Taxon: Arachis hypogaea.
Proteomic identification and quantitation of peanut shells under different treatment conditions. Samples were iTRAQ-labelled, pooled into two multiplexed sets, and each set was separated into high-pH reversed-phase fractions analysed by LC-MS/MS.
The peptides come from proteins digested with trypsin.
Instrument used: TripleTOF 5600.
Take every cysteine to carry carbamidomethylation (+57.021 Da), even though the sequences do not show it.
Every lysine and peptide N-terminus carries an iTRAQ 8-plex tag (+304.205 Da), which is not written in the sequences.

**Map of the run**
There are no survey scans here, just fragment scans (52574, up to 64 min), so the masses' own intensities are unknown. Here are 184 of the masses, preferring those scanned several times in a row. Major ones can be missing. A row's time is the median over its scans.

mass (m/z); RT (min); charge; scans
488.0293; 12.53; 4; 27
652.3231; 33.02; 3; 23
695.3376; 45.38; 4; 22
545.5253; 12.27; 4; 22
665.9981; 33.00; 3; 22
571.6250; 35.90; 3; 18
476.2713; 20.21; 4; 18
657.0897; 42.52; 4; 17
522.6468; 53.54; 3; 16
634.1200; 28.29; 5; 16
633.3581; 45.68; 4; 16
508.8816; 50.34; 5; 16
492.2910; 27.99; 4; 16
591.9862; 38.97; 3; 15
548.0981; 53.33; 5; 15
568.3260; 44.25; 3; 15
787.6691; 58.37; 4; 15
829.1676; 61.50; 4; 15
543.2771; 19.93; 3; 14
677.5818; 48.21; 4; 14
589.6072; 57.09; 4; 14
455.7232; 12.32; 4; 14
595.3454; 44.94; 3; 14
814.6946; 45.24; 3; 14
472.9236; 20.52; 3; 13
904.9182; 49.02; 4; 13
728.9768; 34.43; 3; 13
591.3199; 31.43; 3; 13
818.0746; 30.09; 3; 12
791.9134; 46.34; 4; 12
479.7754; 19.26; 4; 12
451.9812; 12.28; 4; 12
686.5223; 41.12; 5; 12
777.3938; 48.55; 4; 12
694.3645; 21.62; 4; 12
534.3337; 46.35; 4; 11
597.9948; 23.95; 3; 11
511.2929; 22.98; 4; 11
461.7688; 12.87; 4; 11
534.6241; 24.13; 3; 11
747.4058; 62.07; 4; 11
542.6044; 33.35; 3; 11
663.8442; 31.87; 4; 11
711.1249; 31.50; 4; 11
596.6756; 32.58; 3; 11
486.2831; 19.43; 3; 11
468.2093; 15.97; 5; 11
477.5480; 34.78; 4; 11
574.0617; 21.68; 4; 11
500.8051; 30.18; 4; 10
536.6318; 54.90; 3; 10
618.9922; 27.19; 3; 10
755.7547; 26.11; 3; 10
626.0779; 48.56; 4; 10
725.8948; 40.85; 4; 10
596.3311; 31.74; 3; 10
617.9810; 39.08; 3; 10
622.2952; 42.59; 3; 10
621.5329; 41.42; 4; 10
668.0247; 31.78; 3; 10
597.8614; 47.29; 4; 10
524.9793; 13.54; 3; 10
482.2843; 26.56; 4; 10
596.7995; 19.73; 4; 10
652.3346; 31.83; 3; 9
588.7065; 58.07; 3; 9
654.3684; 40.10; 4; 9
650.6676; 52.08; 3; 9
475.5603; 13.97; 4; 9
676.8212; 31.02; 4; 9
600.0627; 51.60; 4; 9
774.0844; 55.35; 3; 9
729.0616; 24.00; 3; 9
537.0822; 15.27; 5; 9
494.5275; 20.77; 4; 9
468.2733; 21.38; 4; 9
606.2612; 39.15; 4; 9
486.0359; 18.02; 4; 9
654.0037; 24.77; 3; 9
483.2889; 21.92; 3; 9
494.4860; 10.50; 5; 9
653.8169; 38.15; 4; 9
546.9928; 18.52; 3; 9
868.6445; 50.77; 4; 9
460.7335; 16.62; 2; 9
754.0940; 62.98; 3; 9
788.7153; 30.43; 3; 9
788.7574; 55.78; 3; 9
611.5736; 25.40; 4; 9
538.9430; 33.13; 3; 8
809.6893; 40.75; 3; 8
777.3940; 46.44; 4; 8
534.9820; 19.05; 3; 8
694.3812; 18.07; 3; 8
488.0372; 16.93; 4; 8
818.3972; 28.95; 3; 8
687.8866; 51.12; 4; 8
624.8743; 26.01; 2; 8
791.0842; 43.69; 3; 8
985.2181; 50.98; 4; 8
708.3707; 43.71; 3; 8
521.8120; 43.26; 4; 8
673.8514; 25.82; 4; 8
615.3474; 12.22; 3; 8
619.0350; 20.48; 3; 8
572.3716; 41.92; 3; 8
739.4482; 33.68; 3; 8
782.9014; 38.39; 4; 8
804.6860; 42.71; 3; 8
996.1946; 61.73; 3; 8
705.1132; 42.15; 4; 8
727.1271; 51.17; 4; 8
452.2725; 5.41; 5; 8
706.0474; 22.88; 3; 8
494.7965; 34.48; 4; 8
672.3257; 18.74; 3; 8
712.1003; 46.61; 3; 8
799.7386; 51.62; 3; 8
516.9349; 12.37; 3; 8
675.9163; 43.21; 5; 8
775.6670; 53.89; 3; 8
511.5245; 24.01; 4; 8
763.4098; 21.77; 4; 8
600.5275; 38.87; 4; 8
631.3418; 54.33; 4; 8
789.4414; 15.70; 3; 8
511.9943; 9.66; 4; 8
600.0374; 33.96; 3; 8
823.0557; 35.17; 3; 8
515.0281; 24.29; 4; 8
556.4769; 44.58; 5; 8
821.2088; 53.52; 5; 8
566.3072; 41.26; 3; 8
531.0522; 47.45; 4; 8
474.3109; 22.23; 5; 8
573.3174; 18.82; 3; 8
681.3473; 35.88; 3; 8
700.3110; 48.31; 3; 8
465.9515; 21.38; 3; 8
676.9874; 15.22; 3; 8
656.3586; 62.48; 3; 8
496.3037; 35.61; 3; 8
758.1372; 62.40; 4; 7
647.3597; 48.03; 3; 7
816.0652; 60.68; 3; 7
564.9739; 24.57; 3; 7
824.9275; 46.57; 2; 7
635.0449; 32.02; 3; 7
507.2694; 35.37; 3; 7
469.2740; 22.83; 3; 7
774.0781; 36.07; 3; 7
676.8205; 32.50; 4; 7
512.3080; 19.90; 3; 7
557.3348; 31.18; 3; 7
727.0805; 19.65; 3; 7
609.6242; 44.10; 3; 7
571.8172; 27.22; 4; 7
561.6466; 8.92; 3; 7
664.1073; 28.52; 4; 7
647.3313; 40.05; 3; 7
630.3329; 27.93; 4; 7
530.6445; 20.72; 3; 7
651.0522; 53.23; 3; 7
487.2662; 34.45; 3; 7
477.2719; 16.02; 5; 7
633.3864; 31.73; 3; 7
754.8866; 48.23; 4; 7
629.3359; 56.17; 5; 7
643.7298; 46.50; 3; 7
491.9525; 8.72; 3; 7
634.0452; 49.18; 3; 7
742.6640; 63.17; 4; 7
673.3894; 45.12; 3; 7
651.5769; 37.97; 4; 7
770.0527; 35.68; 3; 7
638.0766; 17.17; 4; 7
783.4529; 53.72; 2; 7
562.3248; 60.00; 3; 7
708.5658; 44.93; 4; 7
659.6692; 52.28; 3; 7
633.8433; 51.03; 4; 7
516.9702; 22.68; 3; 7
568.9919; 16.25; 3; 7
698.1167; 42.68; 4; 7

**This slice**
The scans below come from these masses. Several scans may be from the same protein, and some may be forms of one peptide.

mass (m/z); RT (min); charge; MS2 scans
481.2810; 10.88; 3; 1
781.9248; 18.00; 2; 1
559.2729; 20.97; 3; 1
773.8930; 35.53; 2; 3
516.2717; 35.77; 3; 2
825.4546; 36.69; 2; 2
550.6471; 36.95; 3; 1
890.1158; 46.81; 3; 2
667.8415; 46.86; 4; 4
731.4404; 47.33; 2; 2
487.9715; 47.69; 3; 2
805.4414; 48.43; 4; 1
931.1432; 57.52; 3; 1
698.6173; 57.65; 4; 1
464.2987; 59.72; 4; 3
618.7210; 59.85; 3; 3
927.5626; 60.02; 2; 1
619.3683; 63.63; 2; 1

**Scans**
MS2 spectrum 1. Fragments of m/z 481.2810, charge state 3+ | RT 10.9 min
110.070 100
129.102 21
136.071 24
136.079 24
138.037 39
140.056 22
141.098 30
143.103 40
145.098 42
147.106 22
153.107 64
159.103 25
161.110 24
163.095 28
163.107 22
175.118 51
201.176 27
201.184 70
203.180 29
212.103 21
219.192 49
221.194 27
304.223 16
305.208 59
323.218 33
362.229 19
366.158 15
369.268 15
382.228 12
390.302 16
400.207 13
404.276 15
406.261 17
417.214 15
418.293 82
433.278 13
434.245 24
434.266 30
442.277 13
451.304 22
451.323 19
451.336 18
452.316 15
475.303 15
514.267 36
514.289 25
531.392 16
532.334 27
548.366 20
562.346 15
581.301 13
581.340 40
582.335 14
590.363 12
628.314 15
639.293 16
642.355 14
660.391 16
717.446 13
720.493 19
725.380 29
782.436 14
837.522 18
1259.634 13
Peptide call: LIEGPNPNQR
Conf.: 99%
Protein: AIG1-type G domain-containing protein (Ahy_A06g029802, A0A445CUB1)
Fragment matches: 418.293: b1, 305.208: tag ion, 175.118: y1, 514.267: y4, 725.380: y6, 390.302: a1, 417.214: y3, 628.314: y5, 717.446: b4

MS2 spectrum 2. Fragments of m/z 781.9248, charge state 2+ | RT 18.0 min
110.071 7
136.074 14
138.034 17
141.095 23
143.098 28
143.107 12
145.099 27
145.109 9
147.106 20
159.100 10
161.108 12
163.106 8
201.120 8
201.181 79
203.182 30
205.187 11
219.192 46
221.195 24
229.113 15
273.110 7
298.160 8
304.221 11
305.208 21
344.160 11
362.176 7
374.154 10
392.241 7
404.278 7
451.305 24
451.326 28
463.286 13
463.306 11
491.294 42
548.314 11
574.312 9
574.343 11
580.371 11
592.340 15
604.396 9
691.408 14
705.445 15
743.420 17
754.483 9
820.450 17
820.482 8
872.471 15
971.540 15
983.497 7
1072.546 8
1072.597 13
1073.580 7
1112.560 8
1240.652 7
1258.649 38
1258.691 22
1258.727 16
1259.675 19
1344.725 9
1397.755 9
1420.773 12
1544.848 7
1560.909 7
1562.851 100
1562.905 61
Peptide call: WTVEYEK
Conf.: 99%
Protein: Bet v I/Major latex protein domain-containing protein (Ahy_B08g090253, A0A444XZU9)
Fragment matches: 491.294: b1, 451.326: y1, 820.450: b4, 743.420: y3, 971.540: y5, 872.471: y4, 592.340: b2, 136.074: immonium Y, 691.408: b3, 1072.597: y6, 580.371: y2, 1112.560: b6, 983.497: b5

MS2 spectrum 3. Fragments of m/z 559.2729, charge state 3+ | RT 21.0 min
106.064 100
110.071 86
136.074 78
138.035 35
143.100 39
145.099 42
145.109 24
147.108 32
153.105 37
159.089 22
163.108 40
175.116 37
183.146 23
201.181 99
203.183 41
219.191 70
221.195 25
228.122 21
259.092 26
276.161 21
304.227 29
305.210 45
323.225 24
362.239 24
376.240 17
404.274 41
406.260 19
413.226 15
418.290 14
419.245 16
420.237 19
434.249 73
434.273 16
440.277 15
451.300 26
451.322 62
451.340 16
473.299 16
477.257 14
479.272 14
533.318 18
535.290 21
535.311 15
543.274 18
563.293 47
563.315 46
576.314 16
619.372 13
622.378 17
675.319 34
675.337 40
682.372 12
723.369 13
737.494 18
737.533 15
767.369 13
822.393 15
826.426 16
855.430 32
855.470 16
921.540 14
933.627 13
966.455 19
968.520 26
Peptide call: EEFGSFDFHTR
Conf.: 99%
Protein: Amine oxidase domain-containing protein (Ahy_A07g036898, A0A445CHA8)
Fragment matches: 110.071: immonium H, 434.249: b1, 563.293: b2, 305.210: tag ion, 175.116: y1, 675.319: y5, 276.161: y2, 406.260: a1, 966.455: y8, 543.274: y4-17, 822.393: y6, 535.311: a2, 413.226: y3, 767.369: b4, 682.372: a3

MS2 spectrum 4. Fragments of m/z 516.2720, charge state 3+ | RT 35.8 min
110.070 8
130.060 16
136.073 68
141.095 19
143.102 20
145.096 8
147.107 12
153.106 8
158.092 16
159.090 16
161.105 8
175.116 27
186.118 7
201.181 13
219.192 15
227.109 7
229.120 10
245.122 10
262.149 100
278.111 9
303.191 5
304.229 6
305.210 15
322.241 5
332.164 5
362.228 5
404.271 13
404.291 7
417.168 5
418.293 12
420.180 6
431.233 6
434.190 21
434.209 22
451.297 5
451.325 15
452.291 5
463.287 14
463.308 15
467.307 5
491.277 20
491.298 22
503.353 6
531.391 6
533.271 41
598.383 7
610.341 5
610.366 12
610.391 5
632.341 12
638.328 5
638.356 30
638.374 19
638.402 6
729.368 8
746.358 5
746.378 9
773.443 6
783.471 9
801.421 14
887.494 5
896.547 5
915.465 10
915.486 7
Peptide call: WFYNVVGDSR
Conf.: 99%
Protein: acetate--CoA ligase (Ahy_B06g084373, A0A444YRQ4)
Fragment matches: 262.149: y2, 533.271: y5, 638.356: b2, 175.116: y1, 491.298: b1, 159.090: immonium W, 158.092: y1-17, 305.210: tag ion, 801.421: b3, 610.366: a2, 632.341: y6, 915.465: b4, 245.122: y2-17, 746.378: y7, 773.443: a3, 417.168: y4-17

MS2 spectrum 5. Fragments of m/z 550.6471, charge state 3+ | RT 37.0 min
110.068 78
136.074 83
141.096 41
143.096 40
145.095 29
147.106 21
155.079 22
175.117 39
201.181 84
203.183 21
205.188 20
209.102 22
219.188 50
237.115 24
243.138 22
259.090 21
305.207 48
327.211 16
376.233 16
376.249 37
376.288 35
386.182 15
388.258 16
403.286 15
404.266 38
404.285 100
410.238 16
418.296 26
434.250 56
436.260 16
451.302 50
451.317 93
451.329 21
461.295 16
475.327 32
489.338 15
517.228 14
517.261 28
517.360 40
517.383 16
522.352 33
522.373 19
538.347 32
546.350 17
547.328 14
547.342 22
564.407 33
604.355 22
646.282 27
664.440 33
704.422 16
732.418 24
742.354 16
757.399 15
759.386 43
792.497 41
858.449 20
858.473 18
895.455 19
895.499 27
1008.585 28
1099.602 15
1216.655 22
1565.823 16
Peptide call: VIFQVIENNNR
Conf.: 99%
Protein: Bet v I/Major latex protein domain-containing protein (Ahy_B08g090253, A0A444XZU9)
Fragment matches: 404.285: b1, 759.386: y6, 792.497: b4, 517.360: b2, 175.117: y1, 376.288: a1, 664.440: b3, 517.261: y4, 646.282: y5, 858.449: y7, 742.354: y6-17, 386.182: y3-17

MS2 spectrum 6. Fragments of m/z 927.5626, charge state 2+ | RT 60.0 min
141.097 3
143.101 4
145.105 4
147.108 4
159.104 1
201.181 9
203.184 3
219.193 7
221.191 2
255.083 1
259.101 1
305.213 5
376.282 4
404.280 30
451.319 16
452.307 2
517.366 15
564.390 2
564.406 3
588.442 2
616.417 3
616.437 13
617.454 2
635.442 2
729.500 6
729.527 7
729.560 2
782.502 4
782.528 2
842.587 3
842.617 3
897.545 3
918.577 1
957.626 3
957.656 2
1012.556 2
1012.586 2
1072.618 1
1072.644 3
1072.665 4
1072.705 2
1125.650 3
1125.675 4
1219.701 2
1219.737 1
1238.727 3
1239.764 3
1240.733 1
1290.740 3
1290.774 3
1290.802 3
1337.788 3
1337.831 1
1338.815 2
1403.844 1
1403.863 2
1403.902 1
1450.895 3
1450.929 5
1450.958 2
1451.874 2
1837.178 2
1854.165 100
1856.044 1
Peptide call: VLVLLDDFAIK
Conf.: 99%
Protein: Dolichyl-diphosphooligosaccharide--protein glycosyltransferase 48 kDa subunit (Ahy_B03g068147, A0A445A8R7)
Fragment matches: 1854.165: parent, 404.280: b1, 451.319: y1, 517.366: b2, 616.437: b3, 729.527: b4, 305.213: tag ion, 782.502: y4, 1072.665: b7, 376.282: a1, 564.406: y2, 1450.895: y10, 1290.774: b9, 957.626: b6, 897.545: y5, 1125.650: y7, 842.587: b5, 1238.727: y8, 1337.788: y9, 588.442: a3, 635.442: y3, 1012.556: y6, 1403.844: b10, 918.577: parent-18^2, 1219.737: b8

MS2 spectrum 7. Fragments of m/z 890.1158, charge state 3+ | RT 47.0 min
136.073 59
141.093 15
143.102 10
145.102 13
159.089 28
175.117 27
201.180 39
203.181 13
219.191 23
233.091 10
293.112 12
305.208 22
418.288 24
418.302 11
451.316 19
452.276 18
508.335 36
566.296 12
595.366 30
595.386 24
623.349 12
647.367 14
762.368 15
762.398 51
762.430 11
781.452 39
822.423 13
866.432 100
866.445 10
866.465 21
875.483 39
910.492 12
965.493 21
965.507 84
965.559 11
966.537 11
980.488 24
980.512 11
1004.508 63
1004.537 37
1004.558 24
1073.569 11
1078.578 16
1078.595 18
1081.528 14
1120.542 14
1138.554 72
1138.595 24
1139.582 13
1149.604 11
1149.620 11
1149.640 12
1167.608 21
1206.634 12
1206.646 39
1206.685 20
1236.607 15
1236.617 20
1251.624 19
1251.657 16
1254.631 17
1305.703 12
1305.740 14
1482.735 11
Peptide call: INDDLEYSVEIYEWSGK
Conf.: 99%
Protein: Dolichyl-diphosphooligosaccharide--protein glycosyltransferase 48 kDa subunit (Ahy_B03g068147, A0A445A8R7)
Fragment matches: 1004.508: b6, 136.073: immonium Y, 762.398: b4, 875.483: b5, 781.452: y4, 508.335: y2, 595.366: y3, 451.316: y1, 1254.631: b8, 1236.607: b8-18, 647.367: b3, 910.492: y5, 418.302: b1, 1482.735: b10, 1073.569: y6
Looks chimeric with: FGNQDVIAGVILGTGTNAAYVER, charge 3, m/z 890.46; its peaks: 175.117: y1, 566.296: y4, 623.349: b3, 866.432: b5, 965.507: b6, 980.488: y9, 1078.578: b7, 1081.528: y10, 1138.554: y11, 1149.620: b8, 1206.646: b9

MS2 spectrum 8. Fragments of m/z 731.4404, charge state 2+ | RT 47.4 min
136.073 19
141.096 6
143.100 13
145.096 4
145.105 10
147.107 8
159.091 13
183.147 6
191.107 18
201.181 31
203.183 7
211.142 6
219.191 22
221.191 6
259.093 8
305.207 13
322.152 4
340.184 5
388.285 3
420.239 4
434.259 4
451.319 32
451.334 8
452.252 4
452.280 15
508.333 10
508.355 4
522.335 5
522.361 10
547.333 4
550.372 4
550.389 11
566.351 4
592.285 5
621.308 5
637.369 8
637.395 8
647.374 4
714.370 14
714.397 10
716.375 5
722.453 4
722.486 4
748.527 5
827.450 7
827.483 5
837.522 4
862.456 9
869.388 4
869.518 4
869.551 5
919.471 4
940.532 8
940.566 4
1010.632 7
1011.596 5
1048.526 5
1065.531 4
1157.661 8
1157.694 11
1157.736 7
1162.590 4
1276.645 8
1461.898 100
Peptide call: FFDLLAK
Conf.: 98%
Protein: Bet v I/Major latex protein domain-containing protein (Ahy_B08g090253, A0A444XZU9)
Fragment matches: 1461.898: parent, 451.319: y1, 452.280: b1, 714.370: b3, 522.361: y2, 940.532: b5, 1010.632: y6, 827.450: b4, 748.527: y4, 1011.596: b6, 722.453: parent-18^2

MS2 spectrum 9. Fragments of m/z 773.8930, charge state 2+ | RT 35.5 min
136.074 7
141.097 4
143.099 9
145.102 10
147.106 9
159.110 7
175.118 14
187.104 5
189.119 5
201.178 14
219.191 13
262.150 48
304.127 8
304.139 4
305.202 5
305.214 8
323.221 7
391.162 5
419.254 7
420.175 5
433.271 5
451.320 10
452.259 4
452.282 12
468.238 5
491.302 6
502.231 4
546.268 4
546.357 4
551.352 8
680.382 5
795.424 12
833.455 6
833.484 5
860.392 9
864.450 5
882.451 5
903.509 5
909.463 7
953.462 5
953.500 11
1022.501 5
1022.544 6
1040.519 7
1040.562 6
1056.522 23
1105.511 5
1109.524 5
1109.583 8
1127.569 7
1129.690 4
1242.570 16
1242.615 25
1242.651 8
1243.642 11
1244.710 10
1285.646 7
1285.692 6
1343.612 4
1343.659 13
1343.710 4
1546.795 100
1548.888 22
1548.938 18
Peptide call: WFYNVVGDSR
Conf.: 90%
Protein: acetate--CoA ligase (Ahy_B06g084373, A0A444YRQ4)
Fragment matches: 1546.795: parent, 262.150: y2, 1056.522: y9, 175.118: y1, 305.214: tag ion, 136.074: immonium Y, 1285.646: b8

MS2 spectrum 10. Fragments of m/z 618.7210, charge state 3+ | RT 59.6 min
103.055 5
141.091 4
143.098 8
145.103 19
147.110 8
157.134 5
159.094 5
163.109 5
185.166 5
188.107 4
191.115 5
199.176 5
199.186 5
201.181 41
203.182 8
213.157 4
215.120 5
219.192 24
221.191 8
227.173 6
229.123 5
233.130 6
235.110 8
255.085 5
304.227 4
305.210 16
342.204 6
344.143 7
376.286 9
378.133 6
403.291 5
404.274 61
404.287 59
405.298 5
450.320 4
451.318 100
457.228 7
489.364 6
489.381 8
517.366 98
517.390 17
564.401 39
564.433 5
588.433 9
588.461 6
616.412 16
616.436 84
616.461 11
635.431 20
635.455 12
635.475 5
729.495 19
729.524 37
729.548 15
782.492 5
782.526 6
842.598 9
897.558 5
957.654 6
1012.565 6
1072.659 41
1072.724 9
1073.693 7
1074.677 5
Same neutral mass as scan 6, at another charge and at about the same time. Recurring here: that scan's b4, b5, b7, y1, y2, y3, y4 and y6.
Peptide call: VLVLLDDFAIK
Conf.: 99%
Protein: Dolichyl-diphosphooligosaccharide--protein glycosyltransferase 48 kDa subunit (Ahy_B03g068147, A0A445A8R7)
Fragment matches: 451.318: y1, 517.366: b2, 616.436: b3, 404.287: b1, 1072.659: b7, 564.401: y2, 729.524: b4, 635.431: y3, 305.210: tag ion, 588.433: a3, 376.286: a1, 842.598: b5, 457.228: internal-LLDD, 344.143: internal-LDD, 1012.565: y6, 378.133: internal-DDF, 489.364: a2, 342.204: internal-LLD, 782.492: y4

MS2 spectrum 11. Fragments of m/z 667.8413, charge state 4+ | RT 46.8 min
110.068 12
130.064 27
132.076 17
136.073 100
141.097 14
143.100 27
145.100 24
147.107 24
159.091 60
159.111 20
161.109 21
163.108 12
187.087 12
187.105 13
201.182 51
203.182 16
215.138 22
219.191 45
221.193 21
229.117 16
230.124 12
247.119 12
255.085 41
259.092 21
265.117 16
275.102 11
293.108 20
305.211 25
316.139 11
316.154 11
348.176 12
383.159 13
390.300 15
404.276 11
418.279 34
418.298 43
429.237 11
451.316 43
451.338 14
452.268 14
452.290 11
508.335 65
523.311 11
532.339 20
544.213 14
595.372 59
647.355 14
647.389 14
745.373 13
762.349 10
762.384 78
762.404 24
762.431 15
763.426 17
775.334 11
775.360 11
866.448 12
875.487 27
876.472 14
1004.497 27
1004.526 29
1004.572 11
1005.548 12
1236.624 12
Same neutral mass as scan 7, in a different charge state and at about the same time. Shared peaks include scan 7's b1, b3, b4, b5, b6, y1, y2 and y3.
Peptide call: INDDLEYSVEIYEWSGK
Conf.: 99%
Protein: Dolichyl-diphosphooligosaccharide--protein glycosyltransferase 48 kDa subunit (Ahy_B03g068147, A0A445A8R7)
Fragment matches: 136.073: immonium Y, 762.384: b4, 508.335: y2, 159.091: immonium W, 595.372: y3, 451.316: y1, 418.298: b1, 1004.526: b6, 875.487: b5, 305.211: tag ion, 159.111: internal-SV-28, 532.339: b2, 763.426: y4-18, 229.117: internal-DL, 390.300: a1, 647.355: b3, 187.105: internal-SV, 745.373: b4-17, 1236.624: b8-18, 429.237: internal-SVEI

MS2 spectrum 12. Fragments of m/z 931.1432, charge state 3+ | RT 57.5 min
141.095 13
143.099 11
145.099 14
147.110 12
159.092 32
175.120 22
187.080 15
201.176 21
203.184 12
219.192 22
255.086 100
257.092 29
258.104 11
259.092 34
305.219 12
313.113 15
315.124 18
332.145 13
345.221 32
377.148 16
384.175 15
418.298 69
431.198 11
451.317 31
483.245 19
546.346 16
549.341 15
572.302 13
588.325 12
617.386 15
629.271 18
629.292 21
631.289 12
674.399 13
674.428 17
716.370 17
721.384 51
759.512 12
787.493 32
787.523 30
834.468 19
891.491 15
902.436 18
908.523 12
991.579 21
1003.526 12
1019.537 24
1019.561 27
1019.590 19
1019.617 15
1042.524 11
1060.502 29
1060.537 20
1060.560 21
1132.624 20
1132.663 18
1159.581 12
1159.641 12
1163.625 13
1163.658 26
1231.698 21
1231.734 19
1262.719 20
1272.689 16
Peptide call: LQAGLFDNVGEALVGTWQQDGLR
Conf.: 99%
Protein: EF-hand domain-containing protein (Ahy_A09g041503, A0A445BD01)
Fragment matches: 418.298: b1, 345.221: y3, 159.092: immonium W, 787.493: b5, 1060.502: y9, 175.120: y1, 1262.719: b9, 902.436: y7, 716.370: y6, 1272.689: y11, 546.346: b2, 617.386: b3, 1163.625: b8, 674.399: b4, 1159.581: y10, 1042.524: y9-18

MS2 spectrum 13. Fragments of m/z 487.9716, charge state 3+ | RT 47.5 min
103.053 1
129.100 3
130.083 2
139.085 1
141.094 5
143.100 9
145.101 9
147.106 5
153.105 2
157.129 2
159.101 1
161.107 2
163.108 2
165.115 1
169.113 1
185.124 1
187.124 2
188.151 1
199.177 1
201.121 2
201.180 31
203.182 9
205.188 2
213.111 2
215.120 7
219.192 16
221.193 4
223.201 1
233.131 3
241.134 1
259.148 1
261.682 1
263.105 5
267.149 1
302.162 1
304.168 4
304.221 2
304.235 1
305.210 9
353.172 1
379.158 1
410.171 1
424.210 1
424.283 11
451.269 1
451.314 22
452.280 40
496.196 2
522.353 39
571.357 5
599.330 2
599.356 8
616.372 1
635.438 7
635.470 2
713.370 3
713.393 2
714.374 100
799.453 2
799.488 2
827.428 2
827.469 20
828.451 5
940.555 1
Same neutral mass as scan 8, at another charge and at about the same time. The peaks in common include that scan's b1, b3, b4, y1 and y2.
Peptide call: FFDLLAK
Conf.: 99%
Protein: Bet v I/Major latex protein domain-containing protein (Ahy_B08g090253, A0A444XZU9)
Fragment matches: 714.374: b3, 452.280: b1, 522.353: y2, 451.314: y1, 827.469: b4, 424.283: a1, 305.210: tag ion, 599.356: b2, 635.438: y3, 571.357: a2, 263.105: internal-FD, 940.555: b5, 261.682: y2^2

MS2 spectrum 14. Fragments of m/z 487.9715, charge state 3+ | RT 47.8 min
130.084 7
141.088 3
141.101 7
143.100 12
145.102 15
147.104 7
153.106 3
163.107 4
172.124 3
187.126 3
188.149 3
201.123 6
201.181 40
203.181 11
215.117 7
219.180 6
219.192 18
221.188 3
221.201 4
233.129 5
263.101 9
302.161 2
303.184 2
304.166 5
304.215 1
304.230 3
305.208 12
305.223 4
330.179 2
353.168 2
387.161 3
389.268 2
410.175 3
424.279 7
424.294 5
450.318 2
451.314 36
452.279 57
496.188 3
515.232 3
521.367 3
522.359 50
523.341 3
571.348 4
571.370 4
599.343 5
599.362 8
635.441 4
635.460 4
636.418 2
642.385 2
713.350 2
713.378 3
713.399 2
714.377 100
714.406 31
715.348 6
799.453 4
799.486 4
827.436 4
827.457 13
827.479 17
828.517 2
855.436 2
The same precursor as scan 13 and at about the same time. Shared peaks include scan 13's b1, b2, b3, b4, y1, y2 and y3.
Peptide call: FFDLLAK
Conf.: 98%
Protein: Bet v I/Major latex protein domain-containing protein (Ahy_B08g090253, A0A444XZU9)
Fragment matches: 714.377: b3, 452.279: b1, 522.359: y2, 451.314: y1, 827.457: b4, 263.101: internal-FD, 424.279: a1, 599.343: b2, 635.441: y3, 571.348: a2

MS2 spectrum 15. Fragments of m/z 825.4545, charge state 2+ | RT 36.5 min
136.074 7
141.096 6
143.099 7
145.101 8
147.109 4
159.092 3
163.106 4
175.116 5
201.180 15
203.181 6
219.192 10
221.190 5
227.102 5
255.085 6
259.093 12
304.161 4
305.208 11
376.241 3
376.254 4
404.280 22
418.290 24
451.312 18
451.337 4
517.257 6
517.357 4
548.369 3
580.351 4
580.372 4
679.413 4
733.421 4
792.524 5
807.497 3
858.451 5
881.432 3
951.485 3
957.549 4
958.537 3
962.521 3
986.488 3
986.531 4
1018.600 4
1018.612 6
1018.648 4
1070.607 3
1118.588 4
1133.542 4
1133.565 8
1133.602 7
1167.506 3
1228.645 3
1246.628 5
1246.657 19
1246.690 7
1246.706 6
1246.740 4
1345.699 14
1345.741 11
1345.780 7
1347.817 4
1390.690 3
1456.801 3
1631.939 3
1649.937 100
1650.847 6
The same neutral mass as scan 5, at another charge and at about the same time. The peaks in common include scan 5's b1, b2, y1, y4 and y7.
Peptide call: VIFQVIENNNR
Conf.: 99%
Protein: Bet v I/Major latex protein domain-containing protein (Ahy_B08g090253, A0A444XZU9)
Fragment matches: 404.280: b1, 1246.657: y10, 1133.565: y9, 517.257: y4, 858.451: y7, 175.116: y1, 517.357: b2, 1228.645: y10-18, 986.488: y8

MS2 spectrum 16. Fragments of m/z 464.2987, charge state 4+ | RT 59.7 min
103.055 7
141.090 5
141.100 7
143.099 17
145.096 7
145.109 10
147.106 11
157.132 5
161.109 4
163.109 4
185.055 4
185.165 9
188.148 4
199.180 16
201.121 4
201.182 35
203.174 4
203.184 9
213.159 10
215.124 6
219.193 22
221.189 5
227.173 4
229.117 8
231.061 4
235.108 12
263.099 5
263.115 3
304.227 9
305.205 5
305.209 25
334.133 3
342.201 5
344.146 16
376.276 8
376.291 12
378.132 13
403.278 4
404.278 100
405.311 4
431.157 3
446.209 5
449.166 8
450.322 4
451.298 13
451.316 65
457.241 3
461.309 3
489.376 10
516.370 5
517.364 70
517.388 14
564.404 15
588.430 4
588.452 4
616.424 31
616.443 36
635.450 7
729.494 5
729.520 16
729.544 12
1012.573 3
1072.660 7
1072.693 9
The same neutral mass as scan 10, at another charge and at about the same time. The peaks in common include scan 10's b1, b2, b3, b4, b7, y1, y2 and y6.
Peptide call: VLVLLDDFAIK
Conf.: 99%
Protein: Dolichyl-diphosphooligosaccharide--protein glycosyltransferase 48 kDa subunit (Ahy_B03g068147, A0A445A8R7)
Fragment matches: 404.278: b1, 517.364: b2, 451.316: y1, 616.443: b3, 344.146: internal-LDD, 729.520: b4, 564.404: y2, 378.132: internal-DDF, 376.291: a1, 213.159: internal-LV, 489.376: a2, 185.165: internal-LV-28, 449.166: internal-DDFA, 635.450: y3, 1072.660: b7, 342.201: internal-LLD, 231.061: internal-DD, 588.430: a3, 1012.573: y6

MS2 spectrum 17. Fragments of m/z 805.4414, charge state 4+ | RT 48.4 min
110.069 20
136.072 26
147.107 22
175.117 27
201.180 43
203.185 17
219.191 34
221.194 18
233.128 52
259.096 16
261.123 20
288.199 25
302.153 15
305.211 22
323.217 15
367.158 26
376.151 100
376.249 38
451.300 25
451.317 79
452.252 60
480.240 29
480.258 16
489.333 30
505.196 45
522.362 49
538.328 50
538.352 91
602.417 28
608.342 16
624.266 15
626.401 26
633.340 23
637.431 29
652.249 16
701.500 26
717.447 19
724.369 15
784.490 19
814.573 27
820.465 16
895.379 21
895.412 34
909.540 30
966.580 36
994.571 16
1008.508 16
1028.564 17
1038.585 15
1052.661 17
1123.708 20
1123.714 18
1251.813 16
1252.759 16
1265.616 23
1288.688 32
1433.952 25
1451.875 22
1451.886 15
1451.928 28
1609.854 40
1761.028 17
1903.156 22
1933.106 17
Peptide call: ALIVLTHAQLSPPDGIPYDEFVSK
Conf.: 99%
Protein: AIG1-type G domain-containing protein (Ahy_A06g029802, A0A445CUB1)
Fragment matches: 376.151: internal-PYD, 538.352: y2, 451.317: y1, 505.196: internal-PYDE, 376.249: b1, 1288.688: y8, 489.333: b2, 909.540: b15^2, 637.431: y3, 602.417: b3, 814.573: b5, 701.500: b4, 626.401: b9^2, 110.069: immonium H, 717.447: b11-18^2, 784.490: y4, 1123.714: b8, 1052.661: b7, 1028.564: y6, 1761.028: b14, 1451.886: b11

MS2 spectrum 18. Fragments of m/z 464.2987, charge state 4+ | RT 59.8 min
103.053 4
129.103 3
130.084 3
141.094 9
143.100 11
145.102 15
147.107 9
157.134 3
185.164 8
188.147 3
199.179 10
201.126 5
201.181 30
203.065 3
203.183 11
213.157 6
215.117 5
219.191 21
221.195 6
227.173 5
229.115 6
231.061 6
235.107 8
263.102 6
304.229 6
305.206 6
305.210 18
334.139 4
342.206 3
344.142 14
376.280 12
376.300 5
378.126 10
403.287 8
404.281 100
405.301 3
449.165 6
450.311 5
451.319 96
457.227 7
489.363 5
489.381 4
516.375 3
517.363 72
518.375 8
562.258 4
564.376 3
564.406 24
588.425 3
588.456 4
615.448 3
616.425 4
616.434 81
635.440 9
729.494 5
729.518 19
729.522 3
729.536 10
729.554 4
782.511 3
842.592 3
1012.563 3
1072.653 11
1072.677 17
The same precursor as scan 16 and at about the same time. The peaks in common include scan 16's b2, b3, b4, b7, y1, y2, y3 and y6.
Peptide call: VLVLLDDFAIK
Conf.: 99%
Protein: Dolichyl-diphosphooligosaccharide--protein glycosyltransferase 48 kDa subunit (Ahy_B03g068147, A0A445A8R7)
Fragment matches: 404.281: b1, 451.319: y1, 616.434: b3, 517.363: b2, 564.406: y2, 729.518: b4, 376.280: a1, 1072.653: b7, 635.440: y3, 235.107: internal-DF-28, 457.227: internal-LLDD, 231.061: internal-DD, 449.165: internal-DDFA, 263.102: internal-DF, 489.363: a2, 334.139: internal-DFA, 1012.563: y6, 203.065: internal-DD-28, 342.206: internal-LLD, 782.511: y4, 842.592: b5

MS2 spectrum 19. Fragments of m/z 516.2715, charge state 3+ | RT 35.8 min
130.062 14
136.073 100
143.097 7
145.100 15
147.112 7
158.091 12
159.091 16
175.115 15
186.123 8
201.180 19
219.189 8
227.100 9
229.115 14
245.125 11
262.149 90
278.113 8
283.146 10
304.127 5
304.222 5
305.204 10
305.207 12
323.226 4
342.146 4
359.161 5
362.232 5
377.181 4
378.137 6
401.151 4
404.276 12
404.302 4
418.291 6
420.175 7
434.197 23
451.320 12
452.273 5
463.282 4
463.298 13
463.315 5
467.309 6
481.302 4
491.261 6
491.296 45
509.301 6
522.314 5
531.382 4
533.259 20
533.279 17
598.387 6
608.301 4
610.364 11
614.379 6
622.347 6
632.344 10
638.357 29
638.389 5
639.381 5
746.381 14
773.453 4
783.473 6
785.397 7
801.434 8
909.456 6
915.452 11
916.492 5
The same precursor as scan 4 and at about the same time. Shared peaks include scan 4's b1, b2, b3, b4, y2, y5, y6 and y7.
Peptide call: WFYNVVGDSR
Conf.: 99%
Protein: acetate--CoA ligase (Ahy_B06g084373, A0A444YRQ4)
Fragment matches: 136.073: immonium Y, 262.149: y2, 491.296: b1, 638.357: b2, 434.197: y4, 533.259: y5, 159.091: immonium W, 746.381: y7, 463.298: a1, 158.091: y1-17, 915.452: b4, 245.125: y2-17, 610.364: a2, 632.344: y6, 801.434: b3, 278.113: internal-YN, 909.456: y8, 359.161: y3-18, 377.181: y3

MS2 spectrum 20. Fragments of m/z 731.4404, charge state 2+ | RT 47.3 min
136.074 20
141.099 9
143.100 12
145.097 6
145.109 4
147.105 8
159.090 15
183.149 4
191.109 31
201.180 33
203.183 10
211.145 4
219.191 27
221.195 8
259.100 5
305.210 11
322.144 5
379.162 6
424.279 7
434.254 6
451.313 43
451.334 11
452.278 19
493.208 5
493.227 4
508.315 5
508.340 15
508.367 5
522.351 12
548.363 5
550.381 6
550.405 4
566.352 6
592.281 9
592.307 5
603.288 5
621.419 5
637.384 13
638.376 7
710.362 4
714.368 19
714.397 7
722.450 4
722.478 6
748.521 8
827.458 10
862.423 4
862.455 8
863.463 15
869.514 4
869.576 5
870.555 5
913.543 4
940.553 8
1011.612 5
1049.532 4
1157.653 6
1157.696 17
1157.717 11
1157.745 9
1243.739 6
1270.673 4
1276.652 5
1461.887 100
Same precursor as scan 8 and at about the same time. Shared peaks include scan 8's b1, b3, b4, b5, y1, y2 and y4.
Peptide call: FFDLLAK
Conf.: 99%
Protein: Bet v I/Major latex protein domain-containing protein (Ahy_B08g090253, A0A444XZU9)
Fragment matches: 1461.887: parent, 451.313: y1, 452.278: b1, 714.368: b3, 522.351: y2, 305.210: tag ion, 827.458: b4, 940.553: b5, 748.521: y4, 424.279: a1, 722.450: parent-18^2

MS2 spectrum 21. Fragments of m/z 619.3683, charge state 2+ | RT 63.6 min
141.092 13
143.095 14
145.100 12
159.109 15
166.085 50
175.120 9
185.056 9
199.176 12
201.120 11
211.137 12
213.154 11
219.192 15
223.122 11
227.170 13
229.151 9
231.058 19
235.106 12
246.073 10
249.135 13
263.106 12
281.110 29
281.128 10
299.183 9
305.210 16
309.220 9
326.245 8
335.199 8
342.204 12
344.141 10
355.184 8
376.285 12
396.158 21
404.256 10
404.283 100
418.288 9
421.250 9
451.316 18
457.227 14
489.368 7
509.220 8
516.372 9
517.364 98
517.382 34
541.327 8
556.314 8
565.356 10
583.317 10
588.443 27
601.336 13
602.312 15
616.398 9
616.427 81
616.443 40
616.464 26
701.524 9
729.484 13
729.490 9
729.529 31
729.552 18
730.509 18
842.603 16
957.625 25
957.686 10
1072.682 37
Against scan 6, the neutral mass is about 616.39 Da lighter. Recurring here: scan 6's b1, b2, b3, b4, b5 and b6.
Peptide call: VLVLLDDF
Conf.: 99%
Protein: Dolichyl-diphosphooligosaccharide--protein glycosyltransferase 48 kDa subunit (Ahy_B03g068147, A0A445A8R7)
Fragment matches: 404.283: b1, 517.364: b2, 616.427: b3, 166.085: y1, 729.529: b4, 281.110: y2, 588.443: a3, 957.625: b6, 842.603: b5, 305.210: tag ion, 457.227: internal-LLDD, 263.106: y2-18, 376.285: a1, 344.141: internal-LDD, 701.524: a4, 509.220: y4, 326.245: internal-LVL, 489.368: a2

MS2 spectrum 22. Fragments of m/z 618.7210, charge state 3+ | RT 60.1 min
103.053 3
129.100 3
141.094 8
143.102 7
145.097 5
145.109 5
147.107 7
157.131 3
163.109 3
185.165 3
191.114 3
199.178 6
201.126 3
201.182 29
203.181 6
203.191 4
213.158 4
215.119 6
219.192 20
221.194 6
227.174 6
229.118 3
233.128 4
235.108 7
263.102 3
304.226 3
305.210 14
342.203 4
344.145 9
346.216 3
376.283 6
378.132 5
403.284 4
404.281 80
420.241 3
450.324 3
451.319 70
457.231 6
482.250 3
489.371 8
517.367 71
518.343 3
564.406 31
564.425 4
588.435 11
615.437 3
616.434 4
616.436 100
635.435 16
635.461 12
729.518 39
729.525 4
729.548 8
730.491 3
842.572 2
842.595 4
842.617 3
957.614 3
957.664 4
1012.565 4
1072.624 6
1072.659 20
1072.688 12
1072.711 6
The same precursor as scan 10. The peaks in common include scan 10's b3, b4, b5, b7, y1, y2, y3 and y6.
Peptide call: VLVLLDDFAIK
Conf.: 99%
Protein: Dolichyl-diphosphooligosaccharide--protein glycosyltransferase 48 kDa subunit (Ahy_B03g068147, A0A445A8R7)
Fragment matches: 404.281: b1, 517.367: b2, 451.319: y1, 729.518: b4, 564.406: y2, 1072.659: b7, 635.435: y3, 305.210: tag ion, 588.435: a3, 344.145: internal-LDD, 489.371: a2, 235.108: internal-DF-28, 376.283: a1, 227.174: internal-LL, 457.231: internal-LLDD, 199.178: internal-LL-28, 378.132: internal-DDF, 616.434: b3, 213.158: internal-LV, 1012.565: y6, 342.203: internal-LLD, 842.595: b5, 229.118: internal-LD, 201.126: internal-LD-28, 263.102: internal-DF, 957.614: b6, 185.165: internal-LV-28

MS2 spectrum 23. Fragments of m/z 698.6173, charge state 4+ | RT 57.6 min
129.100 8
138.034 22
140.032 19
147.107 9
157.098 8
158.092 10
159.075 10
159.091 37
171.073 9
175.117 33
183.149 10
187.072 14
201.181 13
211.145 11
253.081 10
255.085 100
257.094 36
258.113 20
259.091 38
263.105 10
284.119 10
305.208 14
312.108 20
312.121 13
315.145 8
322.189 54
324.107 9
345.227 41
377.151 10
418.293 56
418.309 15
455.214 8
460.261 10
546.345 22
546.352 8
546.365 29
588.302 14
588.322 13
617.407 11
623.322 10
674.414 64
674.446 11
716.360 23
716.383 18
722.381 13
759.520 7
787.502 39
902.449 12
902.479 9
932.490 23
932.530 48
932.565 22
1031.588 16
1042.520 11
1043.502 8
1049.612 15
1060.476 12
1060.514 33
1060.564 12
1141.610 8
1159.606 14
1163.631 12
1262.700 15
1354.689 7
The same neutral mass as scan 12, in a different charge state and at about the same time. The peaks in common include scan 12's b8, b9, y1, y3, y6, y7, y9 and y10.
Peptide call: LQAGLFDNVGEALVGTWQQDGLR
Conf.: 99%
Protein: EF-hand domain-containing protein (Ahy_A09g041503, A0A445BD01)
Fragment matches: 674.414: b4, 418.293: b1, 345.227: y3, 787.502: b5, 159.091: immonium W, 1060.514: y9, 175.117: y1, 716.360: y6, 1031.588: b7-18, 1049.612: b7, 1262.700: b9, 588.302: y5, 1159.606: y10, 1163.631: b8, 902.449: y7, 1042.520: y9-18, 158.092: y1-17, 546.352: b2, 1043.502: y9-17

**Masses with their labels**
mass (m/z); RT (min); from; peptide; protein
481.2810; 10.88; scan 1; LIEGPNPNQR; AIG1-type G domain-containing protein (A0A445CUB1)
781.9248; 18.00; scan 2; WTVEYEK; Bet v I/Major latex protein domain-containing protein (A0A444XZU9)
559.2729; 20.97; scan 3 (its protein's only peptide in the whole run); EEFGSFDFHTR; Amine oxidase domain-containing protein (A0A445CHA8) (rests on one peptide)
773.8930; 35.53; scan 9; WFYNVVGDSR; acetate--CoA ligase (A0A444YRQ4)
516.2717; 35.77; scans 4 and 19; WFYNVVGDSR; acetate--CoA ligase (A0A444YRQ4)
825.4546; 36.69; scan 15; VIFQVIENNNR; Bet v I/Major latex protein domain-containing protein (A0A444XZU9)
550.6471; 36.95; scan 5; VIFQVIENNNR; Bet v I/Major latex protein domain-containing protein (A0A444XZU9)
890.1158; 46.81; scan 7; INDDLEYSVEIYEWSGK; Dolichyl-diphosphooligosaccharide--protein glycosyltransferase 48 kDa subunit (A0A445A8R7)
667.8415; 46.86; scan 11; INDDLEYSVEIYEWSGK; Dolichyl-diphosphooligosaccharide--protein glycosyltransferase 48 kDa subunit (A0A445A8R7)
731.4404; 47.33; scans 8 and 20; FFDLLAK; Bet v I/Major latex protein domain-containing protein (A0A444XZU9)
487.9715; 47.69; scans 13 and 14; FFDLLAK; Bet v I/Major latex protein domain-containing protein (A0A444XZU9)
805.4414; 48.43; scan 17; ALIVLTHAQLSPPDGIPYDEFVSK; AIG1-type G domain-containing protein (A0A445CUB1)
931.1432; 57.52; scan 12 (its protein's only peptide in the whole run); LQAGLFDNVGEALVGTWQQDGLR; EF-hand domain-containing protein (A0A445BD01) (rests on one peptide)
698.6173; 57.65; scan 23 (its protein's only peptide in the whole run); LQAGLFDNVGEALVGTWQQDGLR; EF-hand domain-containing protein (A0A445BD01) (rests on one peptide)
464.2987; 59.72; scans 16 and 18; VLVLLDDFAIK; Dolichyl-diphosphooligosaccharide--protein glycosyltransferase 48 kDa subunit (A0A445A8R7)
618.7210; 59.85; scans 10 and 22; VLVLLDDFAIK; Dolichyl-diphosphooligosaccharide--protein glycosyltransferase 48 kDa subunit (A0A445A8R7)
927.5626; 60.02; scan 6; VLVLLDDFAIK; Dolichyl-diphosphooligosaccharide--protein glycosyltransferase 48 kDa subunit (A0A445A8R7)
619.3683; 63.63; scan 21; VLVLLDDF; Dolichyl-diphosphooligosaccharide--protein glycosyltransferase 48 kDa subunit (A0A445A8R7)

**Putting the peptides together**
- Scans 1 and 17: 2 peptides of AIG1-type G domain-containing protein (Ahy_A06g029802, A0A445CUB1). These scans cover residues 379-402 and 479-488 of its 551 residues.
- Scans 2, 5, 8, 13, 14, 15 and 20: 3 peptides of Bet v I/Major latex protein domain-containing protein (Ahy_B08g090253, A0A444XZU9). These scans cover residues 20-26, 102-112 and 118-124 of its 153 residues.
- Scans 6, 7, 10, 11, 16, 18, 21 and 22: 3 peptides of Dolichyl-diphosphooligosaccharide--protein glycosyltransferase 48 kDa subunit (Ahy_B03g068147, A0A445A8R7). These scans cover residues 30-40 and 310-326 of its 434 residues.